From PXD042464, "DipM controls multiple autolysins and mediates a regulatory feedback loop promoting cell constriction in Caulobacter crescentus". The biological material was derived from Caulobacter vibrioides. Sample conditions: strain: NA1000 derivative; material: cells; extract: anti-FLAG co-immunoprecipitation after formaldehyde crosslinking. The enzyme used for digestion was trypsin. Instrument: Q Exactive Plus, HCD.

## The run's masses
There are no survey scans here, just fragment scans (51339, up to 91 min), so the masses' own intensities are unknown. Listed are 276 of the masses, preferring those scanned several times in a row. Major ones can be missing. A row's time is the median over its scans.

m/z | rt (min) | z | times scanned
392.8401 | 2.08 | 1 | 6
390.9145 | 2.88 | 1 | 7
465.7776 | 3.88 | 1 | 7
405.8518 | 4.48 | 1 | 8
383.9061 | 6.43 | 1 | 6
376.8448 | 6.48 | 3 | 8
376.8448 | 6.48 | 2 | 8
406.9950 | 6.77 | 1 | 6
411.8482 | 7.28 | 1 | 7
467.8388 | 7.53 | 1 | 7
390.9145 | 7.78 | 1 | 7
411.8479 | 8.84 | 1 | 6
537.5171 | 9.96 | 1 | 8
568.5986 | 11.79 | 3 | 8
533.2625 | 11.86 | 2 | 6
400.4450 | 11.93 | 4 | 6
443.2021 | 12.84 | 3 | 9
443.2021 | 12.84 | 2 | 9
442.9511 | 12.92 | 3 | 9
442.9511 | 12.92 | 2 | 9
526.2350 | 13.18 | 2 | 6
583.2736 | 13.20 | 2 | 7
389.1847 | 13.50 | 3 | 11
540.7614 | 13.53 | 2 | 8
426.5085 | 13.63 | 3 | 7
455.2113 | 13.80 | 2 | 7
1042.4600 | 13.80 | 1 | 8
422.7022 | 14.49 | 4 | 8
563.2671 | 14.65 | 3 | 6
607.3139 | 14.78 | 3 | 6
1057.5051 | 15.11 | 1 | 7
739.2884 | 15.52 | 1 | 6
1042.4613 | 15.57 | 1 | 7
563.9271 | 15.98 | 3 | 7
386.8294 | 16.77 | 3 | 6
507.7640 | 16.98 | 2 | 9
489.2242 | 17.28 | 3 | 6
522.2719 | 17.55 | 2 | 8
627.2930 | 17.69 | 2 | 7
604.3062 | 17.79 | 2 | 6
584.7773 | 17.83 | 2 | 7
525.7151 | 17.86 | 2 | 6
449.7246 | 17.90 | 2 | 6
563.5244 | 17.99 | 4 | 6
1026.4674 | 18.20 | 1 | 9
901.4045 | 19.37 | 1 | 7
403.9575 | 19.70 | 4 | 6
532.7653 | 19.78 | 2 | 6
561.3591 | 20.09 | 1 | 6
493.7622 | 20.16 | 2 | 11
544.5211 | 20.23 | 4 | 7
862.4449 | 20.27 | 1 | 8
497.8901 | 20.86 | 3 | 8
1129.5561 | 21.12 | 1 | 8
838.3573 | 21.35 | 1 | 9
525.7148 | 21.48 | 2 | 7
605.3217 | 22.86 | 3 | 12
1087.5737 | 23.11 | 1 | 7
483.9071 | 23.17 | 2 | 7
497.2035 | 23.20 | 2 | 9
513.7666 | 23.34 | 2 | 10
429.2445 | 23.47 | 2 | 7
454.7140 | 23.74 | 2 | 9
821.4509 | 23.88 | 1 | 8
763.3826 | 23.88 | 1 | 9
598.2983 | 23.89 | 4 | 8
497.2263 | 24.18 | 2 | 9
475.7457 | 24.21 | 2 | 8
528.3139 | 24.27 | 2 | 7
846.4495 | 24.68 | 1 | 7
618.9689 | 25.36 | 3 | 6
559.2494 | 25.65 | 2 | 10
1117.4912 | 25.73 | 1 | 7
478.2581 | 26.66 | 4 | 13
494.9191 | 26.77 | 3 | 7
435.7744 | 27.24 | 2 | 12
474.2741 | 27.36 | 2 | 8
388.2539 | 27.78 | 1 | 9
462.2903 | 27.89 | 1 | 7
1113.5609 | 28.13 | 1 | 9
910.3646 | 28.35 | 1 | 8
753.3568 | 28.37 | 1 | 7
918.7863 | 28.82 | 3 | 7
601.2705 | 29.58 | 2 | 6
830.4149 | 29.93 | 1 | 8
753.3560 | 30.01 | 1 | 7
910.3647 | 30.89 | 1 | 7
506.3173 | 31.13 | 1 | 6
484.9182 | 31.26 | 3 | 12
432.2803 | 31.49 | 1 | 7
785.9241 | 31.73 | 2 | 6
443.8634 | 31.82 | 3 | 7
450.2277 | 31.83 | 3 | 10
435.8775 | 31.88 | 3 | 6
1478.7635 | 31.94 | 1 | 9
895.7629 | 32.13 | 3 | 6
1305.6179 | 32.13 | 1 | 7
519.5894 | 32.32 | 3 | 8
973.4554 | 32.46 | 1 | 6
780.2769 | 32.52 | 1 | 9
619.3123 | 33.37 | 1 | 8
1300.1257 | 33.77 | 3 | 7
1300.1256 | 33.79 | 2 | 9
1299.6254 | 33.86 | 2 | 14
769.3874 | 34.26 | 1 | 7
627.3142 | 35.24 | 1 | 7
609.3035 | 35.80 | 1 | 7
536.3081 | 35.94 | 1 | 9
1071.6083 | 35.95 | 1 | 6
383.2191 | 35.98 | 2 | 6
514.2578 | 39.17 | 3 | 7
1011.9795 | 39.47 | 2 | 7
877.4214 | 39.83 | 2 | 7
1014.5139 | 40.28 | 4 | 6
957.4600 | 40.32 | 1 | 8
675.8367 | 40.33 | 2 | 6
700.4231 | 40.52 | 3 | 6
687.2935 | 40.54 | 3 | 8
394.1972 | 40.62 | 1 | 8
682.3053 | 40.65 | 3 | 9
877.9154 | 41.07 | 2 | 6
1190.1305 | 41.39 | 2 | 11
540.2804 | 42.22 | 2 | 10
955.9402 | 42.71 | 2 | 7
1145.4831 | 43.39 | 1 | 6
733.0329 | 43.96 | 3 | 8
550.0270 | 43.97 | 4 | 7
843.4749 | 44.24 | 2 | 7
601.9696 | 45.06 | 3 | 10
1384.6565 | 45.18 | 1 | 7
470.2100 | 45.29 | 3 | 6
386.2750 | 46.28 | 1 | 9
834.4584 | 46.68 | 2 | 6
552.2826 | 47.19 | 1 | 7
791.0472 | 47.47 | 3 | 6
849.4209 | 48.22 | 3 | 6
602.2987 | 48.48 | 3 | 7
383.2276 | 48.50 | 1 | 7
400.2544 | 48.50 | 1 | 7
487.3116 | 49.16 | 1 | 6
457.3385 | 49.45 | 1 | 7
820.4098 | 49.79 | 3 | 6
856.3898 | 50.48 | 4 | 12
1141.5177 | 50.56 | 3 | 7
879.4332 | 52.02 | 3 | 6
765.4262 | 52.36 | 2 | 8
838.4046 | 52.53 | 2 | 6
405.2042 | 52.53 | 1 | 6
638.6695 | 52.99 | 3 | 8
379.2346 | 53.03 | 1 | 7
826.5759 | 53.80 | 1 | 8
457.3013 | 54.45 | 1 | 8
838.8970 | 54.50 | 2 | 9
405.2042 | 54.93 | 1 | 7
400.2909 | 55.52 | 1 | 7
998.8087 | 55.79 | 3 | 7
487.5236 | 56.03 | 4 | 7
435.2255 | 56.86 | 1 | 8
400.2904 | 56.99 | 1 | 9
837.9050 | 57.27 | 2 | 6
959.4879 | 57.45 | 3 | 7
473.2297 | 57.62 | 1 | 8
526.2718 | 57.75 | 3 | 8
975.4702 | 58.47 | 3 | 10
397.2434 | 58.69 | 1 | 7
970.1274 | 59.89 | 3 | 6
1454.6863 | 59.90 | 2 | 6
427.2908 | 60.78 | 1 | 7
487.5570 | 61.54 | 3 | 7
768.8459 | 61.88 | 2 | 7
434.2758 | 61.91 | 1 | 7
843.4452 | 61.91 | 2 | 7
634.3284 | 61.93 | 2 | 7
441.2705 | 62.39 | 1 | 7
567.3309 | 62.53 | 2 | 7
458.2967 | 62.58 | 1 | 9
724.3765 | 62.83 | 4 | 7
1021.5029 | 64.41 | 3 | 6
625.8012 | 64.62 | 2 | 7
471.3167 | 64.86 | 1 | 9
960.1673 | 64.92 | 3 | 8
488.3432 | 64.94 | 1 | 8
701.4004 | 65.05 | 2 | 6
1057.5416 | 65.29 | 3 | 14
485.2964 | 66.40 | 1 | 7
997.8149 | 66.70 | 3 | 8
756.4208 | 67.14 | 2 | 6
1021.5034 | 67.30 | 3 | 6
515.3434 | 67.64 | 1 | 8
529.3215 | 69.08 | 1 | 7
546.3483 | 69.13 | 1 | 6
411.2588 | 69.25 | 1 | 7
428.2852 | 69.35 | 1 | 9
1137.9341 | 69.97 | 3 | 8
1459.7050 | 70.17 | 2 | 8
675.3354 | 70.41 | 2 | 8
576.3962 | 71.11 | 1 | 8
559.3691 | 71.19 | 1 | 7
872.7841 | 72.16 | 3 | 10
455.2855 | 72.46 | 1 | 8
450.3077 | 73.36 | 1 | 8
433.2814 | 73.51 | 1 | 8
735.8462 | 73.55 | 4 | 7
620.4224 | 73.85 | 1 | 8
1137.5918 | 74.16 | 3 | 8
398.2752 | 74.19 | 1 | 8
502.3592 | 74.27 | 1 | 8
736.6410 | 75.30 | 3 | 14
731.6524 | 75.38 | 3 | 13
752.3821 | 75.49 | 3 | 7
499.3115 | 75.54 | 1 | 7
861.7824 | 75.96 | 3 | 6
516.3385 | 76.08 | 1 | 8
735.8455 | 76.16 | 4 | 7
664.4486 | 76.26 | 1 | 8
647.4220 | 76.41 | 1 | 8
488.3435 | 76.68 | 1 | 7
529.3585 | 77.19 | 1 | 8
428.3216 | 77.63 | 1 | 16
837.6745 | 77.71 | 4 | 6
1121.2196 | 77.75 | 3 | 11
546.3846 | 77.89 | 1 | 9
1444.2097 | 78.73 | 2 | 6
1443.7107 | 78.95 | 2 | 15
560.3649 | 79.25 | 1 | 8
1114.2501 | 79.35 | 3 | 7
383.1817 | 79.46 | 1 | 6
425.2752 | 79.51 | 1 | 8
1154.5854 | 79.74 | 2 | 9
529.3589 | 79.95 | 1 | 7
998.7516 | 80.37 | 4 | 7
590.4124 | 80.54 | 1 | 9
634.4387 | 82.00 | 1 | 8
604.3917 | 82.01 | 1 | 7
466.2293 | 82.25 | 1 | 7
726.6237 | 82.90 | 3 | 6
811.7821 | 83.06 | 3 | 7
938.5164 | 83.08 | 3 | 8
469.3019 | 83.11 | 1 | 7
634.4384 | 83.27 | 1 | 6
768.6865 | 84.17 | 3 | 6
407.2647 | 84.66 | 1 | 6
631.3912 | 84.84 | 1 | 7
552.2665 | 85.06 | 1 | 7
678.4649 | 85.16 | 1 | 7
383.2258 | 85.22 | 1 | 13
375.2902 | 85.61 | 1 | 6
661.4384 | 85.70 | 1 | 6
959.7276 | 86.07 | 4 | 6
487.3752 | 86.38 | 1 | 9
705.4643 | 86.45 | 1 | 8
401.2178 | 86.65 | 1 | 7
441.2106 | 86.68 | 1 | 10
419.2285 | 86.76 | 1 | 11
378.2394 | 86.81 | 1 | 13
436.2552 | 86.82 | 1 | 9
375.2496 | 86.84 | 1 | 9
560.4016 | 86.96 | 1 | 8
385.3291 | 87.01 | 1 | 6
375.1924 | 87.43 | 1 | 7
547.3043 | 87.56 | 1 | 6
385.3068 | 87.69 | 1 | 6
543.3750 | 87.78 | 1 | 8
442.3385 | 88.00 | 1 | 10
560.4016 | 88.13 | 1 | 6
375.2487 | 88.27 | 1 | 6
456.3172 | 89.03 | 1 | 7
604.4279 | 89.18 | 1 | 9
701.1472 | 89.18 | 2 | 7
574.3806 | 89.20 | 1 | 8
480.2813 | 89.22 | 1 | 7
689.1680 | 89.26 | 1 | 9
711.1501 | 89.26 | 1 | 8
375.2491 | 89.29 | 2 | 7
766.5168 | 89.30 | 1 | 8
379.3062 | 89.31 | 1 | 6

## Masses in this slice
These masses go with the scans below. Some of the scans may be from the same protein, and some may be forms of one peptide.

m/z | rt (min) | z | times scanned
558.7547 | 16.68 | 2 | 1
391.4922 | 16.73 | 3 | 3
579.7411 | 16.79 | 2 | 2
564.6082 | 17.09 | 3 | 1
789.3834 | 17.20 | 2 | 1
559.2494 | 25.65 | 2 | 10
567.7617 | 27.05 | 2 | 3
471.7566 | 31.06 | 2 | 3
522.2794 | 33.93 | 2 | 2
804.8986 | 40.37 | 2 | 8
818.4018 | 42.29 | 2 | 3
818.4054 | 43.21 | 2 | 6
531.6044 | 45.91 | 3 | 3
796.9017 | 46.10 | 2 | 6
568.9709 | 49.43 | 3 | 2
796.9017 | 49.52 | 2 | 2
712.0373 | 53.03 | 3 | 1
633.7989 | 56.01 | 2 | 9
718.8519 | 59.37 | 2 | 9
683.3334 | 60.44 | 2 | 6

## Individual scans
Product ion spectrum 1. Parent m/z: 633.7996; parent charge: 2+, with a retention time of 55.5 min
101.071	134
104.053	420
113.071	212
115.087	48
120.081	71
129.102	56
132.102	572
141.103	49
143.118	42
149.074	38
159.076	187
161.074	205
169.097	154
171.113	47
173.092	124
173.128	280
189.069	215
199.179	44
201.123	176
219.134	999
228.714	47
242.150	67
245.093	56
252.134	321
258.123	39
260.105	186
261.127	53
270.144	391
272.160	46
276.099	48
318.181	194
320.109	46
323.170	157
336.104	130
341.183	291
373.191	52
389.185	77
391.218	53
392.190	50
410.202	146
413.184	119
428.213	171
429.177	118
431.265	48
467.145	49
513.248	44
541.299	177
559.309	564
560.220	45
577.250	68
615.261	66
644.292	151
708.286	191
Top hit: GMM(ox)QLMPATASL
Assignment confidence: probable
Competing matches: GM(ox)MQLMPATASL (outside chance)
The peaks do not settle the modification site.
Protein: Soluble lytic murein transglycosylase SdpA (sdpA, A0A0H3C7P1)
Identified fragments under the best match: {"132.102": "y1", "219.134": "y2", "391.218": "y4", "559.309": "y6", "189.069": "b2", "336.104": "b3", "577.250": "b5", "708.286": "b6", "201.123": "y2-H2O", "272.160": "y3-H2O", "541.299": "y6-H2O", "513.248": "b5-CH4SO", "560.220": "b5-NH3", "644.292": "b6-CH4SO", "161.074": "a2", "141.103": "PA-CO internal", "159.076": "AS internal", "169.097": "PA internal", "173.092": "AT internal", "242.150": "QL internal", "252.134": "PAT-H2O internal", "270.144": "PAT internal", "276.099": "M(ox)Q internal", "341.183": "PATA internal", "373.191": "QLM internal", "389.185": "M(ox)QL internal", "428.213": "PATAS internal", "101.071": "immonium Q", "104.053": "immonium M"}

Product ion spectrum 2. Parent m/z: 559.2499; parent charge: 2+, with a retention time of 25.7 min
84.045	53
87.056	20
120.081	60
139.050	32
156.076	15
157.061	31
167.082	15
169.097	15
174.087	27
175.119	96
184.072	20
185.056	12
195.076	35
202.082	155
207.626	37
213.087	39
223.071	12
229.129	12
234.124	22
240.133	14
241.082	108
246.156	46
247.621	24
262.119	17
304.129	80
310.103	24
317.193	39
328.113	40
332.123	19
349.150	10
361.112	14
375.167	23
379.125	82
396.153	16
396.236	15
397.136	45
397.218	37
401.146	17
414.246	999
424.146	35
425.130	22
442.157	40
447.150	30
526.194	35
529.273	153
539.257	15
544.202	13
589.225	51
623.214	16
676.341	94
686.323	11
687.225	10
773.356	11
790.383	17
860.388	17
Top hit: (pyro)-QESNFDPAAR
Assignment confidence: secure
Protein: Soluble lytic murein transglycosylase SdpA (sdpA, A0A0H3C7P1)
Identified fragments: {"175.119": "y1", "246.156": "y2", "317.193": "y3", "414.246": "y4", "529.273": "y5", "676.341": "y6", "790.383": "y7", "241.082": "b2", "328.113": "b3", "442.157": "b4", "589.225": "b5", "229.129": "y2-NH3", "396.236": "y4-H2O", "397.218": "y4-NH3", "773.356": "y7-NH3", "860.388": "y8-NH3", "223.071": "b2-H2O", "310.103": "b3-H2O", "424.146": "b4-H2O", "425.130": "b4-NH3", "687.225": "b6-NH3", "84.045": "a1", "213.087": "a2", "169.097": "PA internal", "174.087": "SN-CO internal", "184.072": "SN-H2O internal", "202.082": "SN internal", "234.124": "NF-CO internal", "240.133": "PAA internal", "262.119": "NF internal", "349.150": "SNF internal", "87.056": "immonium N", "120.081": "immonium F"}

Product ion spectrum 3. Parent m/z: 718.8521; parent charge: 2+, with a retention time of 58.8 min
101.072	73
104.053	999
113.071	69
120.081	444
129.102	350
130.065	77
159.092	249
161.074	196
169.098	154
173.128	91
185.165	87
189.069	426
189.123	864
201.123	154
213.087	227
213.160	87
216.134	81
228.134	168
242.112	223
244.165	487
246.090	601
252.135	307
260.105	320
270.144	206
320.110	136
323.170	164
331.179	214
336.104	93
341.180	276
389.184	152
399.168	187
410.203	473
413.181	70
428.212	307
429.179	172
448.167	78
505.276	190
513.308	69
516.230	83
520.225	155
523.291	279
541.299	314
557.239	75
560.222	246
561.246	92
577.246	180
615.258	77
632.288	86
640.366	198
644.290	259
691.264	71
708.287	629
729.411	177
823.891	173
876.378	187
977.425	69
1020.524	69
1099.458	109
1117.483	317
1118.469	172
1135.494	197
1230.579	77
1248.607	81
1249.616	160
Relative to scan 1, this peptide measures about 170.10 Da heavier. Shared peaks include scan 1's b2 and b6. Shifted by that mass: that scan's y6 to 729.411 (y8 here).
Top hit: GMMQLM(ox)PATASLVA
Assignment confidence: uncertain
Competing matches: GMM(ox)QLMPATASLVA (uncertain); GM(ox)MQLMPATASLVA (outside chance)
The peaks do not settle the modification site.
Protein: Soluble lytic murein transglycosylase SdpA (sdpA, A0A0H3C7P1)
Identified fragments under the best match: {"189.123": "y2", "729.411": "y8", "189.069": "b2", "320.110": "b3", "448.167": "b4", "708.287": "b6", "876.378": "b8", "977.425": "b9", "1135.494": "b11", "644.290": "b6-CH4SO", "691.264": "b6-NH3", "1117.483": "b11-H2O", "1118.469": "b11-NH3", "161.074": "a2", "252.135": "PAT-H2O internal", "270.144": "PAT internal", "341.180": "PATA internal", "389.184": "QLM(ox) internal", "428.212": "PATAS internal", "520.225": "MQLM(ox) internal", "541.299": "PATASL internal", "101.072": "immonium Q", "104.053": "immonium M"}

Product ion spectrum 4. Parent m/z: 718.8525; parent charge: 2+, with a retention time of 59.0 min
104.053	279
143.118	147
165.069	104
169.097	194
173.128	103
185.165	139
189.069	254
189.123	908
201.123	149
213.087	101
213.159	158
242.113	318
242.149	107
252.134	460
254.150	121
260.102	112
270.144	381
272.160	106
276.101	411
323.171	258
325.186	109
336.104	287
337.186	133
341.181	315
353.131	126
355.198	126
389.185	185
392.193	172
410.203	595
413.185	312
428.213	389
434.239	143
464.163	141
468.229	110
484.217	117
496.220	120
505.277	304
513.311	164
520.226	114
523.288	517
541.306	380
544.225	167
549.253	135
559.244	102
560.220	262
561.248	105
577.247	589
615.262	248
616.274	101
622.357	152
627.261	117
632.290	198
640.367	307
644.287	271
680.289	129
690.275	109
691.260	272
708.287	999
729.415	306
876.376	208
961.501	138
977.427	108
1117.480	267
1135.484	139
Relative to scan 1, this peptide measures about 170.11 Da heavier. The peaks in common include scan 1's b2, b3, b5 and b6. Moved by the same mass: that scan's y6 to 729.415 (y8 here).
Top hit: GMM(ox)QLMPATASLVA
Assignment confidence: probable
Competing matches: GM(ox)MQLMPATASLVA (outside chance)
The peaks do not settle the modification site.
Protein: Soluble lytic murein transglycosylase SdpA (sdpA, A0A0H3C7P1)
Identified fragments under the best match: {"189.123": "y2", "729.415": "y8", "189.069": "b2", "336.104": "b3", "464.163": "b4", "577.247": "b5", "708.287": "b6", "876.376": "b8", "977.427": "b9", "1135.484": "b11", "560.220": "b5-NH3", "644.287": "b6-CH4SO", "690.275": "b6-H2O", "691.260": "b6-NH3", "1117.480": "b11-H2O", "549.253": "a5", "680.289": "a6", "252.134": "PAT-H2O internal", "254.150": "ASL-H2O internal", "270.144": "PAT internal", "272.160": "ASL internal", "341.181": "PATA internal", "389.185": "M(ox)QL internal", "428.213": "PATAS internal", "520.226": "MM(ox)QL internal", "104.053": "immonium M"}

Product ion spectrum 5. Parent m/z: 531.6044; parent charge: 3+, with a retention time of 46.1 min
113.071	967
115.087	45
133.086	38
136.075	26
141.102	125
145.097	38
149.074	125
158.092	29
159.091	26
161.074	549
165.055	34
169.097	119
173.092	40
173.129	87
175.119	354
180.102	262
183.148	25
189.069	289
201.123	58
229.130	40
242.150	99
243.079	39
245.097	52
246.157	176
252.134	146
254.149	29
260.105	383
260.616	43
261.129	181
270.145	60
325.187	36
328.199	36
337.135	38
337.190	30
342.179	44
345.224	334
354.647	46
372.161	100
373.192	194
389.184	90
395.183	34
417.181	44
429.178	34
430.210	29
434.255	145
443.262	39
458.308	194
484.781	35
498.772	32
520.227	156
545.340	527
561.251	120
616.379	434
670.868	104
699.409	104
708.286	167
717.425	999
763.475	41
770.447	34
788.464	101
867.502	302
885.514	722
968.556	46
Relative to scan 4, the neutral mass is about 156.10 Da heavier. Shared peaks include scan 4's b2 and b6. Shifted by that mass: scan 4's y2 to 345.224 (y3 here), y8 to 885.514 (y9 here).
Top hit: GMMQLM(ox)PATASLVAR
Assignment confidence: secure
Protein: Soluble lytic murein transglycosylase SdpA (sdpA, A0A0H3C7P1)
Identified fragments: {"175.119": "y1", "246.157": "y2", "345.224": "y3", "458.308": "y4", "545.340": "y5", "616.379": "y6", "717.425": "y7", "788.464": "y8", "885.514": "y9", "443.262": "y9 2+", "189.069": "b2", "561.251": "b5", "708.286": "b6", "158.092": "y1-NH3", "229.130": "y2-NH3", "328.199": "y3-NH3", "699.409": "y7-H2O", "770.447": "y8-H2O", "867.502": "y9-H2O", "434.255": "y9-H2O 2+", "968.556": "y10-CH4SO", "161.074": "a2", "141.102": "PA-CO internal", "145.097": "AT-CO internal", "169.097": "PA internal", "173.092": "AT internal", "173.129": "SL-CO internal", "201.123": "SL internal", "242.150": "QL internal", "245.097": "M(ox)P internal", "252.134": "PAT-H2O internal", "260.105": "MQ internal", "261.129": "LM(ox) internal", "270.145": "PAT internal", "373.192": "MQL internal", "389.184": "QLM(ox) internal", "417.181": "M(ox)PAT internal", "520.227": "MQLM(ox) internal"}

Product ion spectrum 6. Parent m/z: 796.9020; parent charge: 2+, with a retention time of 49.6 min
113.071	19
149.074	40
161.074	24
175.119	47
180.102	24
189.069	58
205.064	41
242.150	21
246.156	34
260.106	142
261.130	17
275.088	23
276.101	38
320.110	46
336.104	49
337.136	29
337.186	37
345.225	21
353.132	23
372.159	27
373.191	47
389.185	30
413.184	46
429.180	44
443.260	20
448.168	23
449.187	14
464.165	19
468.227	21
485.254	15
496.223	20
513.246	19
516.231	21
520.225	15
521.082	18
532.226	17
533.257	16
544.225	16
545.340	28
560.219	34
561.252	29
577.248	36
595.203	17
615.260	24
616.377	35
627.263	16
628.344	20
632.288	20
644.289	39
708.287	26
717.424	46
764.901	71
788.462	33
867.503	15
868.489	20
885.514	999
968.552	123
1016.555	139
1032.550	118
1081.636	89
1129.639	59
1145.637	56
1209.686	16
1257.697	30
The same neutral mass as scan 5, in a different charge state, but 4 min later. A modification may sit on another residue here, which would move the fragments between the two sites. Recurring here: that scan's y2, y3, y5, y6, y7, y8, y9 and y9 2+.
Top hit: GMM(ox)QLMPATASLVAR
Assignment confidence: uncertain
Competing matches: GM(ox)MQLMPATASLVAR (uncertain)
The peaks do not settle the modification site.
Protein: Soluble lytic murein transglycosylase SdpA (sdpA, A0A0H3C7P1)
Identified fragments under the best match: {"175.119": "y1", "246.156": "y2", "345.225": "y3", "545.340": "y5", "616.377": "y6", "717.424": "y7", "788.462": "y8", "885.514": "y9", "443.260": "y9 2+", "1016.555": "y10", "1129.639": "y11", "1257.697": "y12", "189.069": "b2", "336.104": "b3", "464.165": "b4", "577.248": "b5", "708.287": "b6", "867.503": "y9-H2O", "868.489": "y9-NH3", "513.246": "b5-CH4SO", "560.219": "b5-NH3", "644.289": "b6-CH4SO", "161.074": "a2", "764.901": "parent-CH4SO 2+", "242.150": "QL internal", "276.101": "M(ox)Q internal", "373.191": "QLM internal", "389.185": "M(ox)QL internal", "520.225": "MM(ox)QL internal"}

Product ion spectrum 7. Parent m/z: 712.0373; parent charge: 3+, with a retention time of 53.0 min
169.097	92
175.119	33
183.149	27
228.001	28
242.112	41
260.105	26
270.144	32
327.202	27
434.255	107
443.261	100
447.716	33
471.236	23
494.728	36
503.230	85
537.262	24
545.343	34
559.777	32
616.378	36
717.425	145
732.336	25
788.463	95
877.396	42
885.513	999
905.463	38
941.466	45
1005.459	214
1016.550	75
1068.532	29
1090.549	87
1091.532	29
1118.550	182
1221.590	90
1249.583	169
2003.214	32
Relative to scan 5, this peptide measures about 541.30 Da heavier. The peaks in common include that scan's y1, y5, y6, y7, y8, y9 and y9 2+. Moved by the same mass: scan 5's b6 to 1249.583 (b12 here).
Top hit: SSVGARGMMQLMPATASLVAR
Assignment confidence: probable
Protein: Soluble lytic murein transglycosylase SdpA (sdpA, A0A0H3C7P1)
Identified fragments: {"175.119": "y1", "545.343": "y5", "616.378": "y6", "717.425": "y7", "788.463": "y8", "885.513": "y9", "443.261": "y9 2+", "1016.550": "y10", "877.396": "b9", "1005.459": "b10", "503.230": "b10 2+", "1118.550": "b11", "559.777": "b11 2+", "1249.583": "b12", "434.255": "y9-H2O 2+", "494.728": "b10-NH3 2+", "1090.549": "a11", "1221.590": "a12", "169.097": "PA internal", "260.105": "MQ internal", "270.144": "PAT internal"}

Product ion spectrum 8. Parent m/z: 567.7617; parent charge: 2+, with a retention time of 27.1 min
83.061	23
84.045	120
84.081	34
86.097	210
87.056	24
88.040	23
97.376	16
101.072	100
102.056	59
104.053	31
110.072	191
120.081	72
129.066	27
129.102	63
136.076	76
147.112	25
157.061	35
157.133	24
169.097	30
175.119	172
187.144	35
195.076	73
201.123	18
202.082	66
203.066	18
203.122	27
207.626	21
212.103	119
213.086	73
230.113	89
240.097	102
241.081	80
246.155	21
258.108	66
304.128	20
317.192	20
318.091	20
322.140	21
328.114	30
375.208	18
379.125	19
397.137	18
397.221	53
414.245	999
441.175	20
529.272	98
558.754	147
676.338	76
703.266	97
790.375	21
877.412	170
Against scan 2, the neutral mass is about 17.02 Da heavier. Recurring here: that scan's y1, y2, y3, y4, y5, y6 and y7. Moved by the same mass: scan 2's b2 to 258.108.
Top hit: QESNFDPAAR
Assignment confidence: secure
Protein: Soluble lytic murein transglycosylase SdpA (sdpA, A0A0H3C7P1)
Identified fragments: {"175.119": "y1", "246.155": "y2", "317.192": "y3", "414.245": "y4", "529.272": "y5", "676.338": "y6", "790.375": "y7", "877.412": "y8", "258.108": "b2", "397.221": "y4-NH3", "240.097": "b2-H2O", "241.081": "b2-NH3", "328.114": "b3-NH3", "441.175": "b4-H2O", "703.266": "b6-H2O", "101.072": "a1", "230.113": "a2", "558.754": "parent-H2O 2+", "169.097": "PA internal", "202.082": "SN internal", "213.086": "DP internal", "84.045": "immonium E-H2O", "87.056": "immonium N", "88.040": "immonium D", "102.056": "immonium E", "120.081": "immonium F"}

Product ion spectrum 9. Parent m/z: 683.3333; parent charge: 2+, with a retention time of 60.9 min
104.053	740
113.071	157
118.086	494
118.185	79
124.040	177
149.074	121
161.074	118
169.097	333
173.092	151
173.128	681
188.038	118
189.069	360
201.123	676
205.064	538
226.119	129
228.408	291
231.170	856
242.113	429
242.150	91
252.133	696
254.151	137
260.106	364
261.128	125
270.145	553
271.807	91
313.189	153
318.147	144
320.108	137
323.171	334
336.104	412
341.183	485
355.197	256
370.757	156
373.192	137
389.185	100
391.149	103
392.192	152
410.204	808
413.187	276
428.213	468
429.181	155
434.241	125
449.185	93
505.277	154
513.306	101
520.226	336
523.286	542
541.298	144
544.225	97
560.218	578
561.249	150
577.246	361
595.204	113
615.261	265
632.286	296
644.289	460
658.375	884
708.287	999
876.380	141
Relative to scan 4, the neutral mass is about 71.04 Da lighter. Recurring here: that scan's b3, b5, b6 and b8. Shifted by that mass: that scan's y2 to 118.086 (y1 here), y8 to 658.375 (y7 here).
Top hit: GM(ox)MQLMPATASLV
Assignment confidence: favoured
Competing matches: GMM(ox)QLMPATASLV (outside chance)
The peaks do not settle the modification site.
Protein: Soluble lytic murein transglycosylase SdpA (sdpA, A0A0H3C7P1)
Identified fragments under the best match: {"118.086": "y1", "231.170": "y2", "658.375": "y7", "205.064": "b2", "336.104": "b3", "577.246": "b5", "708.287": "b6", "876.380": "b8", "560.218": "b5-NH3", "644.289": "b6-CH4SO", "252.133": "PAT-H2O internal", "270.145": "PAT internal", "341.183": "PATA internal", "373.192": "MQL internal", "428.213": "PATAS internal", "520.226": "M(ox)MQL internal", "541.298": "PATASL internal", "104.053": "immonium M"}

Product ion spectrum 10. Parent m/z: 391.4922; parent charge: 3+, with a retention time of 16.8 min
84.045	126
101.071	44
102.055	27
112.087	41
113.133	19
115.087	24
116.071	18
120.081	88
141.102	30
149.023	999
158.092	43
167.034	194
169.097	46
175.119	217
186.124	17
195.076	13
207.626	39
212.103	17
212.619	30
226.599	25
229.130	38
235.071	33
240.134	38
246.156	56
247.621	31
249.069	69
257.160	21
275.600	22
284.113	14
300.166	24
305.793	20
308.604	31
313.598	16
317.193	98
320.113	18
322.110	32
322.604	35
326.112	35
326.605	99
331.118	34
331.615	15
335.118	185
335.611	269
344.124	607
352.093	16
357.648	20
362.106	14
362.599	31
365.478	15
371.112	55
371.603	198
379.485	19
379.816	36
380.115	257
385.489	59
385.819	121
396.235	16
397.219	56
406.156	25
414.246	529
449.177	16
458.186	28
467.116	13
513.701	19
Compared with scan 8, the neutral mass is about 37.95 Da heavier. Shared peaks include that scan's y1, y2, y3 and y4.
Top hit: QESNFDPAAR plus a calcium ion in place of two protons (+37.947 Da), site not determined
Assignment confidence: probable
Protein: Soluble lytic murein transglycosylase SdpA (sdpA, A0A0H3C7P1)
Identified fragments: {"175.119": "y1", "246.156": "y2", "317.193": "y3", "414.246": "y4", "207.626": "y4 2+", "284.113": "y5 2+", "357.648": "y6 2+", "458.186": "y8 2+", "305.793": "y8 3+", "158.092": "y1-NH3", "229.130": "y2-NH3", "300.166": "y3-NH3", "396.235": "y4-H2O", "397.219": "y4-NH3", "275.600": "y5-NH3 2+", "406.156": "y7-NH3 2+", "449.177": "y8-H2O 2+", "513.701": "y9-H2O 2+", "101.071": "a1", "385.489": "parent-H2O 3+", "385.819": "parent-NH3 3+", "240.134": "PAA internal", "84.045": "immonium E-H2O", "102.055": "immonium E", "112.087": "immonium R-NH3", "120.081": "immonium F"}

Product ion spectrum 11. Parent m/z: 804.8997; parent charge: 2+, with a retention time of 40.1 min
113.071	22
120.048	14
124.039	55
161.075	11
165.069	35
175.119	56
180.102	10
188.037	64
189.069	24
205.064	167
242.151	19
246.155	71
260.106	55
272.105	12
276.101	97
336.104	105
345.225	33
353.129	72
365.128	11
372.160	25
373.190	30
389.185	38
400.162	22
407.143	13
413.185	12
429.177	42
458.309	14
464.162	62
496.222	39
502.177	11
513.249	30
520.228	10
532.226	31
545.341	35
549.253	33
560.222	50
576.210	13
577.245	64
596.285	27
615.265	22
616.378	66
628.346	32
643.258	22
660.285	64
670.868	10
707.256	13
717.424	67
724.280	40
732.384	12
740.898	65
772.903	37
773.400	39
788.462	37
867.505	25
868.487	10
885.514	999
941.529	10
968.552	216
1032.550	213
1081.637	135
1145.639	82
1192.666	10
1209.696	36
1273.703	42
Against scan 5, this peptide measures about 15.99 Da heavier. The peaks in common include scan 5's y2, y3, y4, y5, y6, y7, y8 and y9. Shifted by that mass: that scan's b2 to 205.064, b5 to 577.245, b6 to 724.280.
Top hit: GM(ox)MQLM(ox)PATASLVAR
Assignment confidence: probable
Competing matches: GMM(ox)QLM(ox)PATASLVAR (outside chance)
The peaks do not settle the modification site.
Protein: Soluble lytic murein transglycosylase SdpA (sdpA, A0A0H3C7P1)
Identified fragments under the best match: {"175.119": "y1", "246.155": "y2", "345.225": "y3", "458.309": "y4", "545.341": "y5", "616.378": "y6", "717.424": "y7", "788.462": "y8", "885.514": "y9", "1032.550": "y10", "1145.639": "y11", "1273.703": "y12", "205.064": "b2", "336.104": "b3", "464.162": "b4", "577.245": "b5", "724.280": "b6", "867.505": "y9-H2O", "868.487": "y9-NH3", "968.552": "y10-CH4SO", "1081.637": "y11-CH4SO", "1209.696": "y12-CH4SO", "628.346": "y12-H2O 2+", "272.105": "b3-CH4SO", "400.162": "b4-CH4SO", "513.249": "b5-CH4SO", "560.222": "b5-NH3", "660.285": "b6-CH4SO", "707.256": "b6-NH3", "549.253": "a5", "772.903": "parent-CH4SO 2+", "242.151": "QL internal", "260.106": "MQ internal", "373.190": "MQL internal", "389.185": "QLM(ox) internal", "407.143": "M(ox)MQ internal", "520.228": "M(ox)MQL internal", "773.400": "parent-CH4SO 2+ M+1"}

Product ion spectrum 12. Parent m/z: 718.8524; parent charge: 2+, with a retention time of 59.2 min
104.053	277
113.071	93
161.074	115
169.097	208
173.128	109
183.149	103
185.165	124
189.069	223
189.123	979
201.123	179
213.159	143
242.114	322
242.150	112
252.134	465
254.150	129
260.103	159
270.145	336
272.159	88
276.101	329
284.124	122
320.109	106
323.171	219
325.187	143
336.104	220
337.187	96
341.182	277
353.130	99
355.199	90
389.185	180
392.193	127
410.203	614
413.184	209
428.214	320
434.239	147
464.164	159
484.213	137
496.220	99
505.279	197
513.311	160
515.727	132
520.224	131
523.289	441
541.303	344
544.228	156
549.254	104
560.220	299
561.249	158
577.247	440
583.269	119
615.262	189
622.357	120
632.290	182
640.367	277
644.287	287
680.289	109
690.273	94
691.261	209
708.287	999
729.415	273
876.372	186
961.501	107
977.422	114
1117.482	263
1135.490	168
The same precursor as scan 4 and at about the same time. Shared peaks include scan 4's b4, b5, b6, b8, b9, b11, y2 and y8.
Top hit: GMM(ox)QLMPATASLVA
Assignment confidence: favoured
Competing matches: GM(ox)MQLMPATASLVA (outside chance)
The peaks do not settle the modification site.
Protein: Soluble lytic murein transglycosylase SdpA (sdpA, A0A0H3C7P1)
Identified fragments under the best match: {"189.123": "y2", "729.415": "y8", "189.069": "b2", "336.104": "b3", "464.164": "b4", "577.247": "b5", "708.287": "b6", "876.372": "b8", "977.422": "b9", "1135.490": "b11", "560.220": "b5-NH3", "644.287": "b6-CH4SO", "690.273": "b6-H2O", "691.261": "b6-NH3", "1117.482": "b11-H2O", "161.074": "a2", "549.254": "a5", "680.289": "a6", "252.134": "PAT-H2O internal", "254.150": "ASL-H2O internal", "270.145": "PAT internal", "272.159": "ASL internal", "341.182": "PATA internal", "389.185": "M(ox)QL internal", "428.214": "PATAS internal", "520.224": "MM(ox)QL internal", "104.053": "immonium M"}

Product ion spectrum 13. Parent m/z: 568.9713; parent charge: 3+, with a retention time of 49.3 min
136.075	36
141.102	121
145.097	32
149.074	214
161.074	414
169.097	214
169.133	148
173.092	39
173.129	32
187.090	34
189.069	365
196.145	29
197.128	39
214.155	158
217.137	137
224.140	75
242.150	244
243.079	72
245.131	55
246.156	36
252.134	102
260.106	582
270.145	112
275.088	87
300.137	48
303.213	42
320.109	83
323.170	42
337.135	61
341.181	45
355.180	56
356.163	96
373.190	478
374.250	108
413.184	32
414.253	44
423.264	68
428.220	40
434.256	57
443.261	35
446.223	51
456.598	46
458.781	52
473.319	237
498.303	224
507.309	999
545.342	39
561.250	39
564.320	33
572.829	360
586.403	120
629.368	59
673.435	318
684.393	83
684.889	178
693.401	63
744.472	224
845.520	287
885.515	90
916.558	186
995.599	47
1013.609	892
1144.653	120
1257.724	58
Top hit: GMMQLMPATASLVARK
Assignment confidence: secure
Protein: Soluble lytic murein transglycosylase SdpA (sdpA, A0A0H3C7P1)
Identified fragments: {"303.213": "y2", "374.250": "y3", "473.319": "y4", "586.403": "y5", "673.435": "y6", "744.472": "y7", "845.520": "y8", "423.264": "y8 2+", "916.558": "y9", "458.781": "y9 2+", "1013.609": "y10", "507.309": "y10 2+", "1144.653": "y11", "572.829": "y11 2+", "1257.724": "y12", "629.368": "y12 2+", "693.401": "y13 2+", "189.069": "b2", "320.109": "b3", "561.250": "b5", "995.599": "y10-H2O", "498.303": "y10-H2O 2+", "564.320": "y11-NH3 2+", "684.393": "y13-H2O 2+", "684.889": "y13-NH3 2+", "161.074": "a2", "141.102": "PA-CO internal", "145.097": "AT-CO internal", "169.097": "PA internal", "173.092": "AT internal", "214.155": "QL-CO internal", "217.137": "LM-CO internal", "242.150": "QL internal", "245.131": "LM internal", "252.134": "PAT-H2O internal", "260.106": "MQ internal", "270.145": "PAT internal", "300.137": "MPA internal", "341.181": "PATA internal", "373.190": "MQL internal"}

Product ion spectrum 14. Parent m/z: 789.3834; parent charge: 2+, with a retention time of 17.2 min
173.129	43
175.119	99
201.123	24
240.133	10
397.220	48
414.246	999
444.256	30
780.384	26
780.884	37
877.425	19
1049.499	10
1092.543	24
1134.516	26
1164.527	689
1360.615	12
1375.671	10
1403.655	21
Compared with scan 2, the neutral mass is about 460.27 Da heavier. Recurring here: scan 2's y1 and y4. Moved by the same mass: scan 2's b5 to 1049.499 (b9 here).
Top hit: SISRQESNFDPAAR
Assignment confidence: probable
Protein: Soluble lytic murein transglycosylase SdpA (sdpA, A0A0H3C7P1)
Identified fragments: {"175.119": "y1", "414.246": "y4", "1134.516": "y10", "201.123": "b2", "444.256": "b4", "1049.499": "b9", "1164.527": "b10", "1403.655": "b13", "397.220": "y4-NH3", "1360.615": "y12-NH3", "173.129": "a2", "780.384": "parent-H2O 2+", "240.133": "PAA internal", "780.884": "parent-H2O 2+ M+1"}

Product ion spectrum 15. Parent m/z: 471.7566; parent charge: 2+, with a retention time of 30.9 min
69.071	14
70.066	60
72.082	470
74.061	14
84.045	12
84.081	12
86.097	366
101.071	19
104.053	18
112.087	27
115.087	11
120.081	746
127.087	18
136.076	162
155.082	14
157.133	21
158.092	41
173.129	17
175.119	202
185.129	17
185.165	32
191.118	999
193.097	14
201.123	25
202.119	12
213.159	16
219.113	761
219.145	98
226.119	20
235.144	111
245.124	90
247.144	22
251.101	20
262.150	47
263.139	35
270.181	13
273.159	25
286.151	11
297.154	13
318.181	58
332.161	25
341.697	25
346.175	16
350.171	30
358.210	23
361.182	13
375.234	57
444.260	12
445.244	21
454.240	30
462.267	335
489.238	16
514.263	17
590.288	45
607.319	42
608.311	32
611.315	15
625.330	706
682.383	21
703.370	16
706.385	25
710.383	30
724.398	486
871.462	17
Top hit: AFVYSISR
Assignment confidence: secure
Protein: Soluble lytic murein transglycosylase SdpA (sdpA, A0A0H3C7P1)
Identified fragments: {"175.119": "y1", "262.150": "y2", "375.234": "y3", "462.267": "y4", "625.330": "y5", "724.398": "y6", "871.462": "y7", "219.113": "b2", "318.181": "b3", "158.092": "y1-NH3", "245.124": "y2-NH3", "358.210": "y3-NH3", "444.260": "y4-H2O", "445.244": "y4-NH3", "607.319": "y5-H2O", "706.385": "y6-H2O", "191.118": "a2", "173.129": "SI-CO internal", "201.123": "SI internal", "235.144": "VY-CO internal", "247.144": "FV internal", "251.101": "YS internal", "263.139": "VY internal", "332.161": "VYS-H2O internal", "350.171": "VYS internal", "72.082": "immonium V", "86.097": "immonium L/I", "112.087": "immonium R-NH3", "120.081": "immonium F", "136.076": "immonium Y"}

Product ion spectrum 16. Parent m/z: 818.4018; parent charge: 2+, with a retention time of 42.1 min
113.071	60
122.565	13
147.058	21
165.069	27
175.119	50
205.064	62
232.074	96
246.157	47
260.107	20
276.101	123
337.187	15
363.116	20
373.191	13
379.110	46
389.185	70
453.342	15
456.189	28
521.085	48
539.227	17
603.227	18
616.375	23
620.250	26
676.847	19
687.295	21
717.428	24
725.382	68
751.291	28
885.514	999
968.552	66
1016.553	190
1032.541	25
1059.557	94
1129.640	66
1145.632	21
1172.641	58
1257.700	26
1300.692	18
Relative to scan 11, this peptide measures about 27.00 Da heavier. The peaks in common include that scan's y1, y2, y6, y7 and y9. Moved by the same mass: that scan's b2 to 232.074, b6 to 751.291.
Top hit: (carb)-GMM(ox)QLMPATASLVAR
Assignment confidence: favoured
Protein: Soluble lytic murein transglycosylase SdpA (sdpA, A0A0H3C7P1), if the peptide is right
Identified fragments: {"175.119": "y1", "246.157": "y2", "616.375": "y6", "717.428": "y7", "885.514": "y9", "1016.553": "y10", "1129.640": "y11", "1257.700": "y12", "232.074": "b2", "379.110": "b3", "620.250": "b5", "751.291": "b6", "603.227": "b5-NH3", "687.295": "b6-CH4SO", "276.101": "M(ox)Q internal", "373.191": "QLM internal", "389.185": "M(ox)QL internal"}

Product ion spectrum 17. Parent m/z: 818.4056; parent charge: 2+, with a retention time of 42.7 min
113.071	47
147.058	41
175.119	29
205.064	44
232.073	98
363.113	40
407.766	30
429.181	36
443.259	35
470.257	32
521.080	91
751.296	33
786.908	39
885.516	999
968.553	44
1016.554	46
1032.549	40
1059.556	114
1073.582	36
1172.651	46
Top hit: (carb)-GMMQLM(ox)PATASLVAR
Assignment confidence: outside chance
Protein: Soluble lytic murein transglycosylase SdpA (sdpA, A0A0H3C7P1), if the peptide is right
Identified fragments: {"175.119": "y1", "885.516": "y9", "443.259": "y9 2+", "1032.549": "y10", "232.073": "b2", "363.113": "b3", "751.296": "b6", "968.553": "y10-CH4SO"}

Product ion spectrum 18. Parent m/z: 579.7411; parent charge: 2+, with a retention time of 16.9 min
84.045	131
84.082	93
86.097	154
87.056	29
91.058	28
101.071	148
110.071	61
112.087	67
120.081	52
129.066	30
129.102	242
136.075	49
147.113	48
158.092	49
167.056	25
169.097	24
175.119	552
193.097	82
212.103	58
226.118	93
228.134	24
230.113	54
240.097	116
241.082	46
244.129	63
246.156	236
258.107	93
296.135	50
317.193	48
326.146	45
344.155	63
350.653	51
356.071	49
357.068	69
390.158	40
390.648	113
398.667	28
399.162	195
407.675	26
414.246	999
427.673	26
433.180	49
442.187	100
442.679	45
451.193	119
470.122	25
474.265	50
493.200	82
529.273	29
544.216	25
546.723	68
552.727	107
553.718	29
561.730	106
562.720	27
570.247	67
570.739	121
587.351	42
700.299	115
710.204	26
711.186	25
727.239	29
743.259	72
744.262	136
Relative to scan 8, this peptide measures about 23.96 Da heavier. The peaks in common include that scan's b2, y1, y2, y3 and y4. Shifted by that mass: scan 8's y6 to 700.299.
Top hit: QESNFDPAAR, carrying an aluminium ion in place of three protons (+23.958 Da) at an undetermined site
Assignment confidence: probable
Protein: Soluble lytic murein transglycosylase SdpA (sdpA, A0A0H3C7P1)
Identified fragments: {"175.119": "y1", "246.156": "y2", "317.193": "y3", "414.246": "y4", "700.299": "y6", "350.653": "y6 2+", "407.675": "y7 2+", "451.193": "y8 2+", "258.107": "b2", "158.092": "y1-NH3", "398.667": "y7-H2O 2+", "399.162": "y7-NH3 2+", "442.187": "y8-H2O 2+", "442.679": "y8-NH3 2+", "240.097": "b2-H2O", "241.082": "b2-NH3", "101.071": "a1", "230.113": "a2", "570.739": "parent-H2O 2+", "169.097": "PA internal", "84.045": "immonium E-H2O", "87.056": "immonium N", "112.087": "immonium R-NH3", "120.081": "immonium F"}

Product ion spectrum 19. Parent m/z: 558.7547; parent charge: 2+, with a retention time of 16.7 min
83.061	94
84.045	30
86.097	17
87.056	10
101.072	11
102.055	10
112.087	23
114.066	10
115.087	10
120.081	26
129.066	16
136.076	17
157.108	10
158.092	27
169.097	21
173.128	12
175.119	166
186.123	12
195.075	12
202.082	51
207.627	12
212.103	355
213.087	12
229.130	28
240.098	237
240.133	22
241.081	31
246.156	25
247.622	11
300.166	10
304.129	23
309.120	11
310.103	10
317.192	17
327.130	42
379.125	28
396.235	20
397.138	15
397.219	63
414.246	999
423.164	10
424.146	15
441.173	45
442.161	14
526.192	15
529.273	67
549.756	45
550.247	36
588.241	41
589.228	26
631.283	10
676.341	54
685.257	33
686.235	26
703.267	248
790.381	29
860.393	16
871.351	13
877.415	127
Against scan 8, this peptide measures about 18.01 Da lighter. Recurring here: that scan's y1, y2, y3, y4, y5, y6, y7 and y8. Shifted by that mass: that scan's b2 to 240.098.
Top hit: QE(-h2o)SNFDPAAR
Assignment confidence: probable
Protein: Soluble lytic murein transglycosylase SdpA (sdpA, A0A0H3C7P1)
Identified fragments: {"175.119": "y1", "246.156": "y2", "317.192": "y3", "414.246": "y4", "529.273": "y5", "676.341": "y6", "790.381": "y7", "877.415": "y8", "240.098": "b2", "327.130": "b3", "441.173": "b4", "588.241": "b5", "703.267": "b6", "871.351": "b8", "157.108": "y1-H2O", "158.092": "y1-NH3", "229.130": "y2-NH3", "300.166": "y3-NH3", "396.235": "y4-H2O", "397.219": "y4-NH3", "860.393": "y8-NH3", "309.120": "b3-H2O", "310.103": "b3-NH3", "423.164": "b4-H2O", "424.146": "b4-NH3", "685.257": "b6-H2O", "686.235": "b6-NH3", "101.072": "a1", "212.103": "a2", "549.756": "parent-H2O 2+", "550.247": "parent-NH3 2+", "169.097": "PA internal", "202.082": "SN internal", "213.087": "DP internal", "240.133": "PAA internal", "84.045": "immonium Q-NH3", "87.056": "immonium N", "112.087": "immonium R-NH3", "120.081": "immonium F"}

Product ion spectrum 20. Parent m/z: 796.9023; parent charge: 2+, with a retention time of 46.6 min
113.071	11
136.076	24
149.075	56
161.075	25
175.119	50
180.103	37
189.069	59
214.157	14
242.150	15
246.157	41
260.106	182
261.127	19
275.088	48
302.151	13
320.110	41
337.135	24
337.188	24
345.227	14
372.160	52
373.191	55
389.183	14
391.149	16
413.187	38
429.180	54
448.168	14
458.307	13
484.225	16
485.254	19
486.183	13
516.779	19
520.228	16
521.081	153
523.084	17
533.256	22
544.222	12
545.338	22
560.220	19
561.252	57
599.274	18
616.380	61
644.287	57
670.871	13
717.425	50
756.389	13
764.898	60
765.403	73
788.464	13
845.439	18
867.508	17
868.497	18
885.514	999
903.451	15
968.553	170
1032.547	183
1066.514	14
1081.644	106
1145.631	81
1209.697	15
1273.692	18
The same neutral mass as scan 5, in a different charge state and at about the same time. Shared peaks include that scan's y2, y3, y4, y5, y6, y7, y8 and y9.
Top hit: GMMQLM(ox)PATASLVAR
Assignment confidence: secure
Protein: Soluble lytic murein transglycosylase SdpA (sdpA, A0A0H3C7P1)
Identified fragments: {"175.119": "y1", "246.157": "y2", "345.227": "y3", "458.307": "y4", "545.338": "y5", "616.380": "y6", "717.425": "y7", "788.464": "y8", "885.514": "y9", "1032.547": "y10", "516.779": "y10 2+", "1145.631": "y11", "1273.692": "y12", "189.069": "b2", "320.110": "b3", "448.168": "b4", "561.252": "b5", "867.508": "y9-H2O", "868.497": "y9-NH3", "968.553": "y10-CH4SO", "1209.697": "y12-CH4SO", "544.222": "b5-NH3", "644.287": "b6-CH4SO", "161.075": "a2", "533.256": "a5", "764.898": "parent-CH4SO 2+", "214.157": "QL-CO internal", "242.150": "QL internal", "260.106": "MQ internal", "261.127": "LM(ox) internal", "373.191": "MQL internal", "389.183": "QLM(ox) internal", "391.149": "MMQ internal", "520.228": "MQLM(ox) internal", "765.403": "parent-CH4SO 2+ M+1"}

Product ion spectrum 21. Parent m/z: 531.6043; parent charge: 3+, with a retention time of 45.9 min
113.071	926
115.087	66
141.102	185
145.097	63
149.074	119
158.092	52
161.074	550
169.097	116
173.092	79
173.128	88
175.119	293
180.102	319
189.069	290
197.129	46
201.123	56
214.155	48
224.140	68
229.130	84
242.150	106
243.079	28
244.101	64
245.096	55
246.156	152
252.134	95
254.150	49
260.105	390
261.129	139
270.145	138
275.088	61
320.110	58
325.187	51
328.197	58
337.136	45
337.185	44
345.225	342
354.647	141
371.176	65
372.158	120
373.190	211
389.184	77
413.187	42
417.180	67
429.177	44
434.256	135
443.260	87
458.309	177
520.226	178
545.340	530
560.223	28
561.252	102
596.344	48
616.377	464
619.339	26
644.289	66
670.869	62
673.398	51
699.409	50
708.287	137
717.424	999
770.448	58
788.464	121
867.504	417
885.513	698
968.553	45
Same precursor as scan 5 and at about the same time. Recurring here: scan 5's y3, y4, y5, y6, y7, y8, y9 and y9 2+.
Top hit: GMMQLM(ox)PATASLVAR
Assignment confidence: secure
Protein: Soluble lytic murein transglycosylase SdpA (sdpA, A0A0H3C7P1)
Identified fragments: {"175.119": "y1", "246.156": "y2", "345.225": "y3", "458.309": "y4", "545.340": "y5", "616.377": "y6", "717.424": "y7", "788.464": "y8", "885.513": "y9", "443.260": "y9 2+", "189.069": "b2", "320.110": "b3", "561.252": "b5", "708.287": "b6", "158.092": "y1-NH3", "229.130": "y2-NH3", "328.197": "y3-NH3", "699.409": "y7-H2O", "770.448": "y8-H2O", "867.504": "y9-H2O", "434.256": "y9-H2O 2+", "968.553": "y10-CH4SO", "644.289": "b6-CH4SO", "161.074": "a2", "141.102": "PA-CO internal", "145.097": "AT-CO internal", "169.097": "PA internal", "173.092": "AT internal", "173.128": "SL-CO internal", "201.123": "SL internal", "214.155": "QL-CO internal", "242.150": "QL internal", "245.096": "M(ox)P internal", "252.134": "PAT-H2O internal", "260.105": "MQ internal", "261.129": "LM(ox) internal", "270.145": "PAT internal", "373.190": "MQL internal", "389.184": "QLM(ox) internal", "417.180": "M(ox)PAT internal", "520.226": "MQLM(ox) internal"}

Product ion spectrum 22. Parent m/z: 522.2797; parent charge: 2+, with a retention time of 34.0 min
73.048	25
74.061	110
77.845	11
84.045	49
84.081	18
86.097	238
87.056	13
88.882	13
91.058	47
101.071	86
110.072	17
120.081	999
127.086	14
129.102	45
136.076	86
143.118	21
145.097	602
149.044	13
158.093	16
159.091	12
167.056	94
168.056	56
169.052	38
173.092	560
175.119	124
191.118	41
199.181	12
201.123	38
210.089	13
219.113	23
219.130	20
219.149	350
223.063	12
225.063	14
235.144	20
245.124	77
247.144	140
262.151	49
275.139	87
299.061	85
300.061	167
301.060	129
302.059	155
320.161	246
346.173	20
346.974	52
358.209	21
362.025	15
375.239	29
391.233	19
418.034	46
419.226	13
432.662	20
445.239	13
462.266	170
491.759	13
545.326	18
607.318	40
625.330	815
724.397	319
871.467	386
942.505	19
Compared with scan 15, the neutral mass is about 101.05 Da heavier. Recurring here: that scan's y1, y2, y3, y4, y5, y6 and y7. Shifted by that mass: that scan's b2 to 320.161 (b3 here), b3 to 419.226 (b4 here).
Top hit: TAFVYSISR
Assignment confidence: secure
Protein: Soluble lytic murein transglycosylase SdpA (sdpA, A0A0H3C7P1)
Identified fragments: {"175.119": "y1", "262.151": "y2", "375.239": "y3", "462.266": "y4", "625.330": "y5", "724.397": "y6", "871.467": "y7", "942.505": "y8", "173.092": "b2", "320.161": "b3", "419.226": "b4", "158.093": "y1-NH3", "245.124": "y2-NH3", "358.209": "y3-NH3", "445.239": "y4-NH3", "607.318": "y5-H2O", "74.061": "a1", "145.097": "a2", "391.233": "a4", "191.118": "AF-CO internal", "201.123": "SI internal", "219.113": "AF internal", "219.149": "FV-CO internal", "247.144": "FV internal", "86.097": "immonium L/I", "120.081": "immonium F", "136.076": "immonium Y"}

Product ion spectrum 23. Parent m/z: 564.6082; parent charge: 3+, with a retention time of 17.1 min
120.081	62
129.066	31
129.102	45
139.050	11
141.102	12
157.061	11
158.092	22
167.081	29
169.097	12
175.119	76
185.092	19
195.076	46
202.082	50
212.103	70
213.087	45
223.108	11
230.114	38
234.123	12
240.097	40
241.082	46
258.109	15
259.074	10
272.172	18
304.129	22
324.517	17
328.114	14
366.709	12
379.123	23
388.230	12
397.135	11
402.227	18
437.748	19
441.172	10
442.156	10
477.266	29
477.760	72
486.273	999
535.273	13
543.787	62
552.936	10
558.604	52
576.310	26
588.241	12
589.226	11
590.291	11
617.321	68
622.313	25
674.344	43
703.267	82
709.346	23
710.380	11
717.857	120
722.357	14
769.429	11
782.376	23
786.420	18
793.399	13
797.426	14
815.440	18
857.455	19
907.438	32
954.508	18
Compared with scan 10, the neutral mass is about 519.35 Da heavier. Recurring here: scan 10's y1. Moved by the same mass, divided by the ion's charge: scan 10's y5 2+ to 543.787 (y11 2+ here), y6 2+ to 617.321 (y12 2+ here), y8 2+ to 717.857 (y14 2+ here).
Top hit: QESNFDPAARSSVGAR
Assignment confidence: secure
Protein: Soluble lytic murein transglycosylase SdpA (sdpA, A0A0H3C7P1)
Identified fragments: {"175.119": "y1", "576.310": "y6", "366.709": "y7 2+", "402.227": "y8 2+", "437.748": "y9 2+", "486.273": "y10 2+", "543.787": "y11 2+", "617.321": "y12 2+", "674.344": "y13 2+", "717.857": "y14 2+", "782.376": "y15 2+", "258.109": "b2", "158.092": "y1-NH3", "786.420": "y8-NH3", "857.455": "y9-NH3", "954.508": "y10-NH3", "477.266": "y10-H2O 2+", "477.760": "y10-NH3 2+", "535.273": "y11-NH3 2+", "709.346": "y14-NH3 2+", "240.097": "b2-H2O", "241.082": "b2-NH3", "328.114": "b3-NH3", "441.172": "b4-H2O", "442.156": "b4-NH3", "588.241": "b5-H2O", "589.226": "b5-NH3", "703.267": "b6-H2O", "230.114": "a2", "558.604": "parent-H2O 3+", "129.066": "GA internal", "141.102": "PA-CO internal", "169.097": "PA internal", "185.092": "DP-CO internal", "202.082": "SN internal", "213.087": "DP internal", "120.081": "immonium F"}

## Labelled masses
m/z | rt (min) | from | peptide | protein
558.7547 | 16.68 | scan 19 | QE(-h2o)SNFDPAAR | sdpA
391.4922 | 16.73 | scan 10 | QESNFDPAAR with a calcium ion in place of two protons (+37.947 Da); the site is not settled | sdpA
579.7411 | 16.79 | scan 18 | QESNFDPAAR, carrying an aluminium ion in place of three protons (+23.958 Da) at an undetermined site | sdpA
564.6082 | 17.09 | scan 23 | QESNFDPAARSSVGAR | sdpA
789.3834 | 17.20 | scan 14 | SISRQESNFDPAAR | sdpA
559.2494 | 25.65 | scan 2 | (pyro)-QESNFDPAAR | sdpA
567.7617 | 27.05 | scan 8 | QESNFDPAAR | sdpA
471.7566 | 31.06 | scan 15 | AFVYSISR | sdpA
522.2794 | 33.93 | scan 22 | TAFVYSISR | sdpA
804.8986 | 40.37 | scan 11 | GM(ox)MQLM(ox)PATASLVAR (site uncertain) | sdpA
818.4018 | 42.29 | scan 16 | (carb)-GMM(ox)QLMPATASLVAR (uncertain) | sdpA, if the peptide is right
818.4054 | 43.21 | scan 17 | (carb)-GMMQLM(ox)PATASLVAR (only a guess) | sdpA, if the peptide is right
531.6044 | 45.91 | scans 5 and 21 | GMMQLM(ox)PATASLVAR | sdpA
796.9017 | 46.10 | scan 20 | GMMQLM(ox)PATASLVAR | sdpA
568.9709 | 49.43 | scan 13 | GMMQLMPATASLVARK | sdpA
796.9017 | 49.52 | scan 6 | GMM(ox)QLMPATASLVAR (site uncertain) | sdpA
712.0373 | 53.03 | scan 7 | SSVGARGMMQLMPATASLVAR | sdpA
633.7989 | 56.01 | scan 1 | GMM(ox)QLMPATASL (site uncertain) | sdpA
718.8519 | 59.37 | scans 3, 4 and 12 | GMM(ox)QLMPATASLVA (site uncertain) | sdpA
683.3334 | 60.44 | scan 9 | GM(ox)MQLMPATASLV (site uncertain) | sdpA

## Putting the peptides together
- Scans 1, 2, 3, 4, 5, 6, 7, 8, 9, 10, 11, 12, 13, 14, 15, 18, 19, 20, 21, 22 and 23: 11 peptides of Soluble lytic murein transglycosylase SdpA (sdpA, A0A0H3C7P1). These scans cover residues 529-569 of its 699 residues. Scans 16 and 17 may belong here too.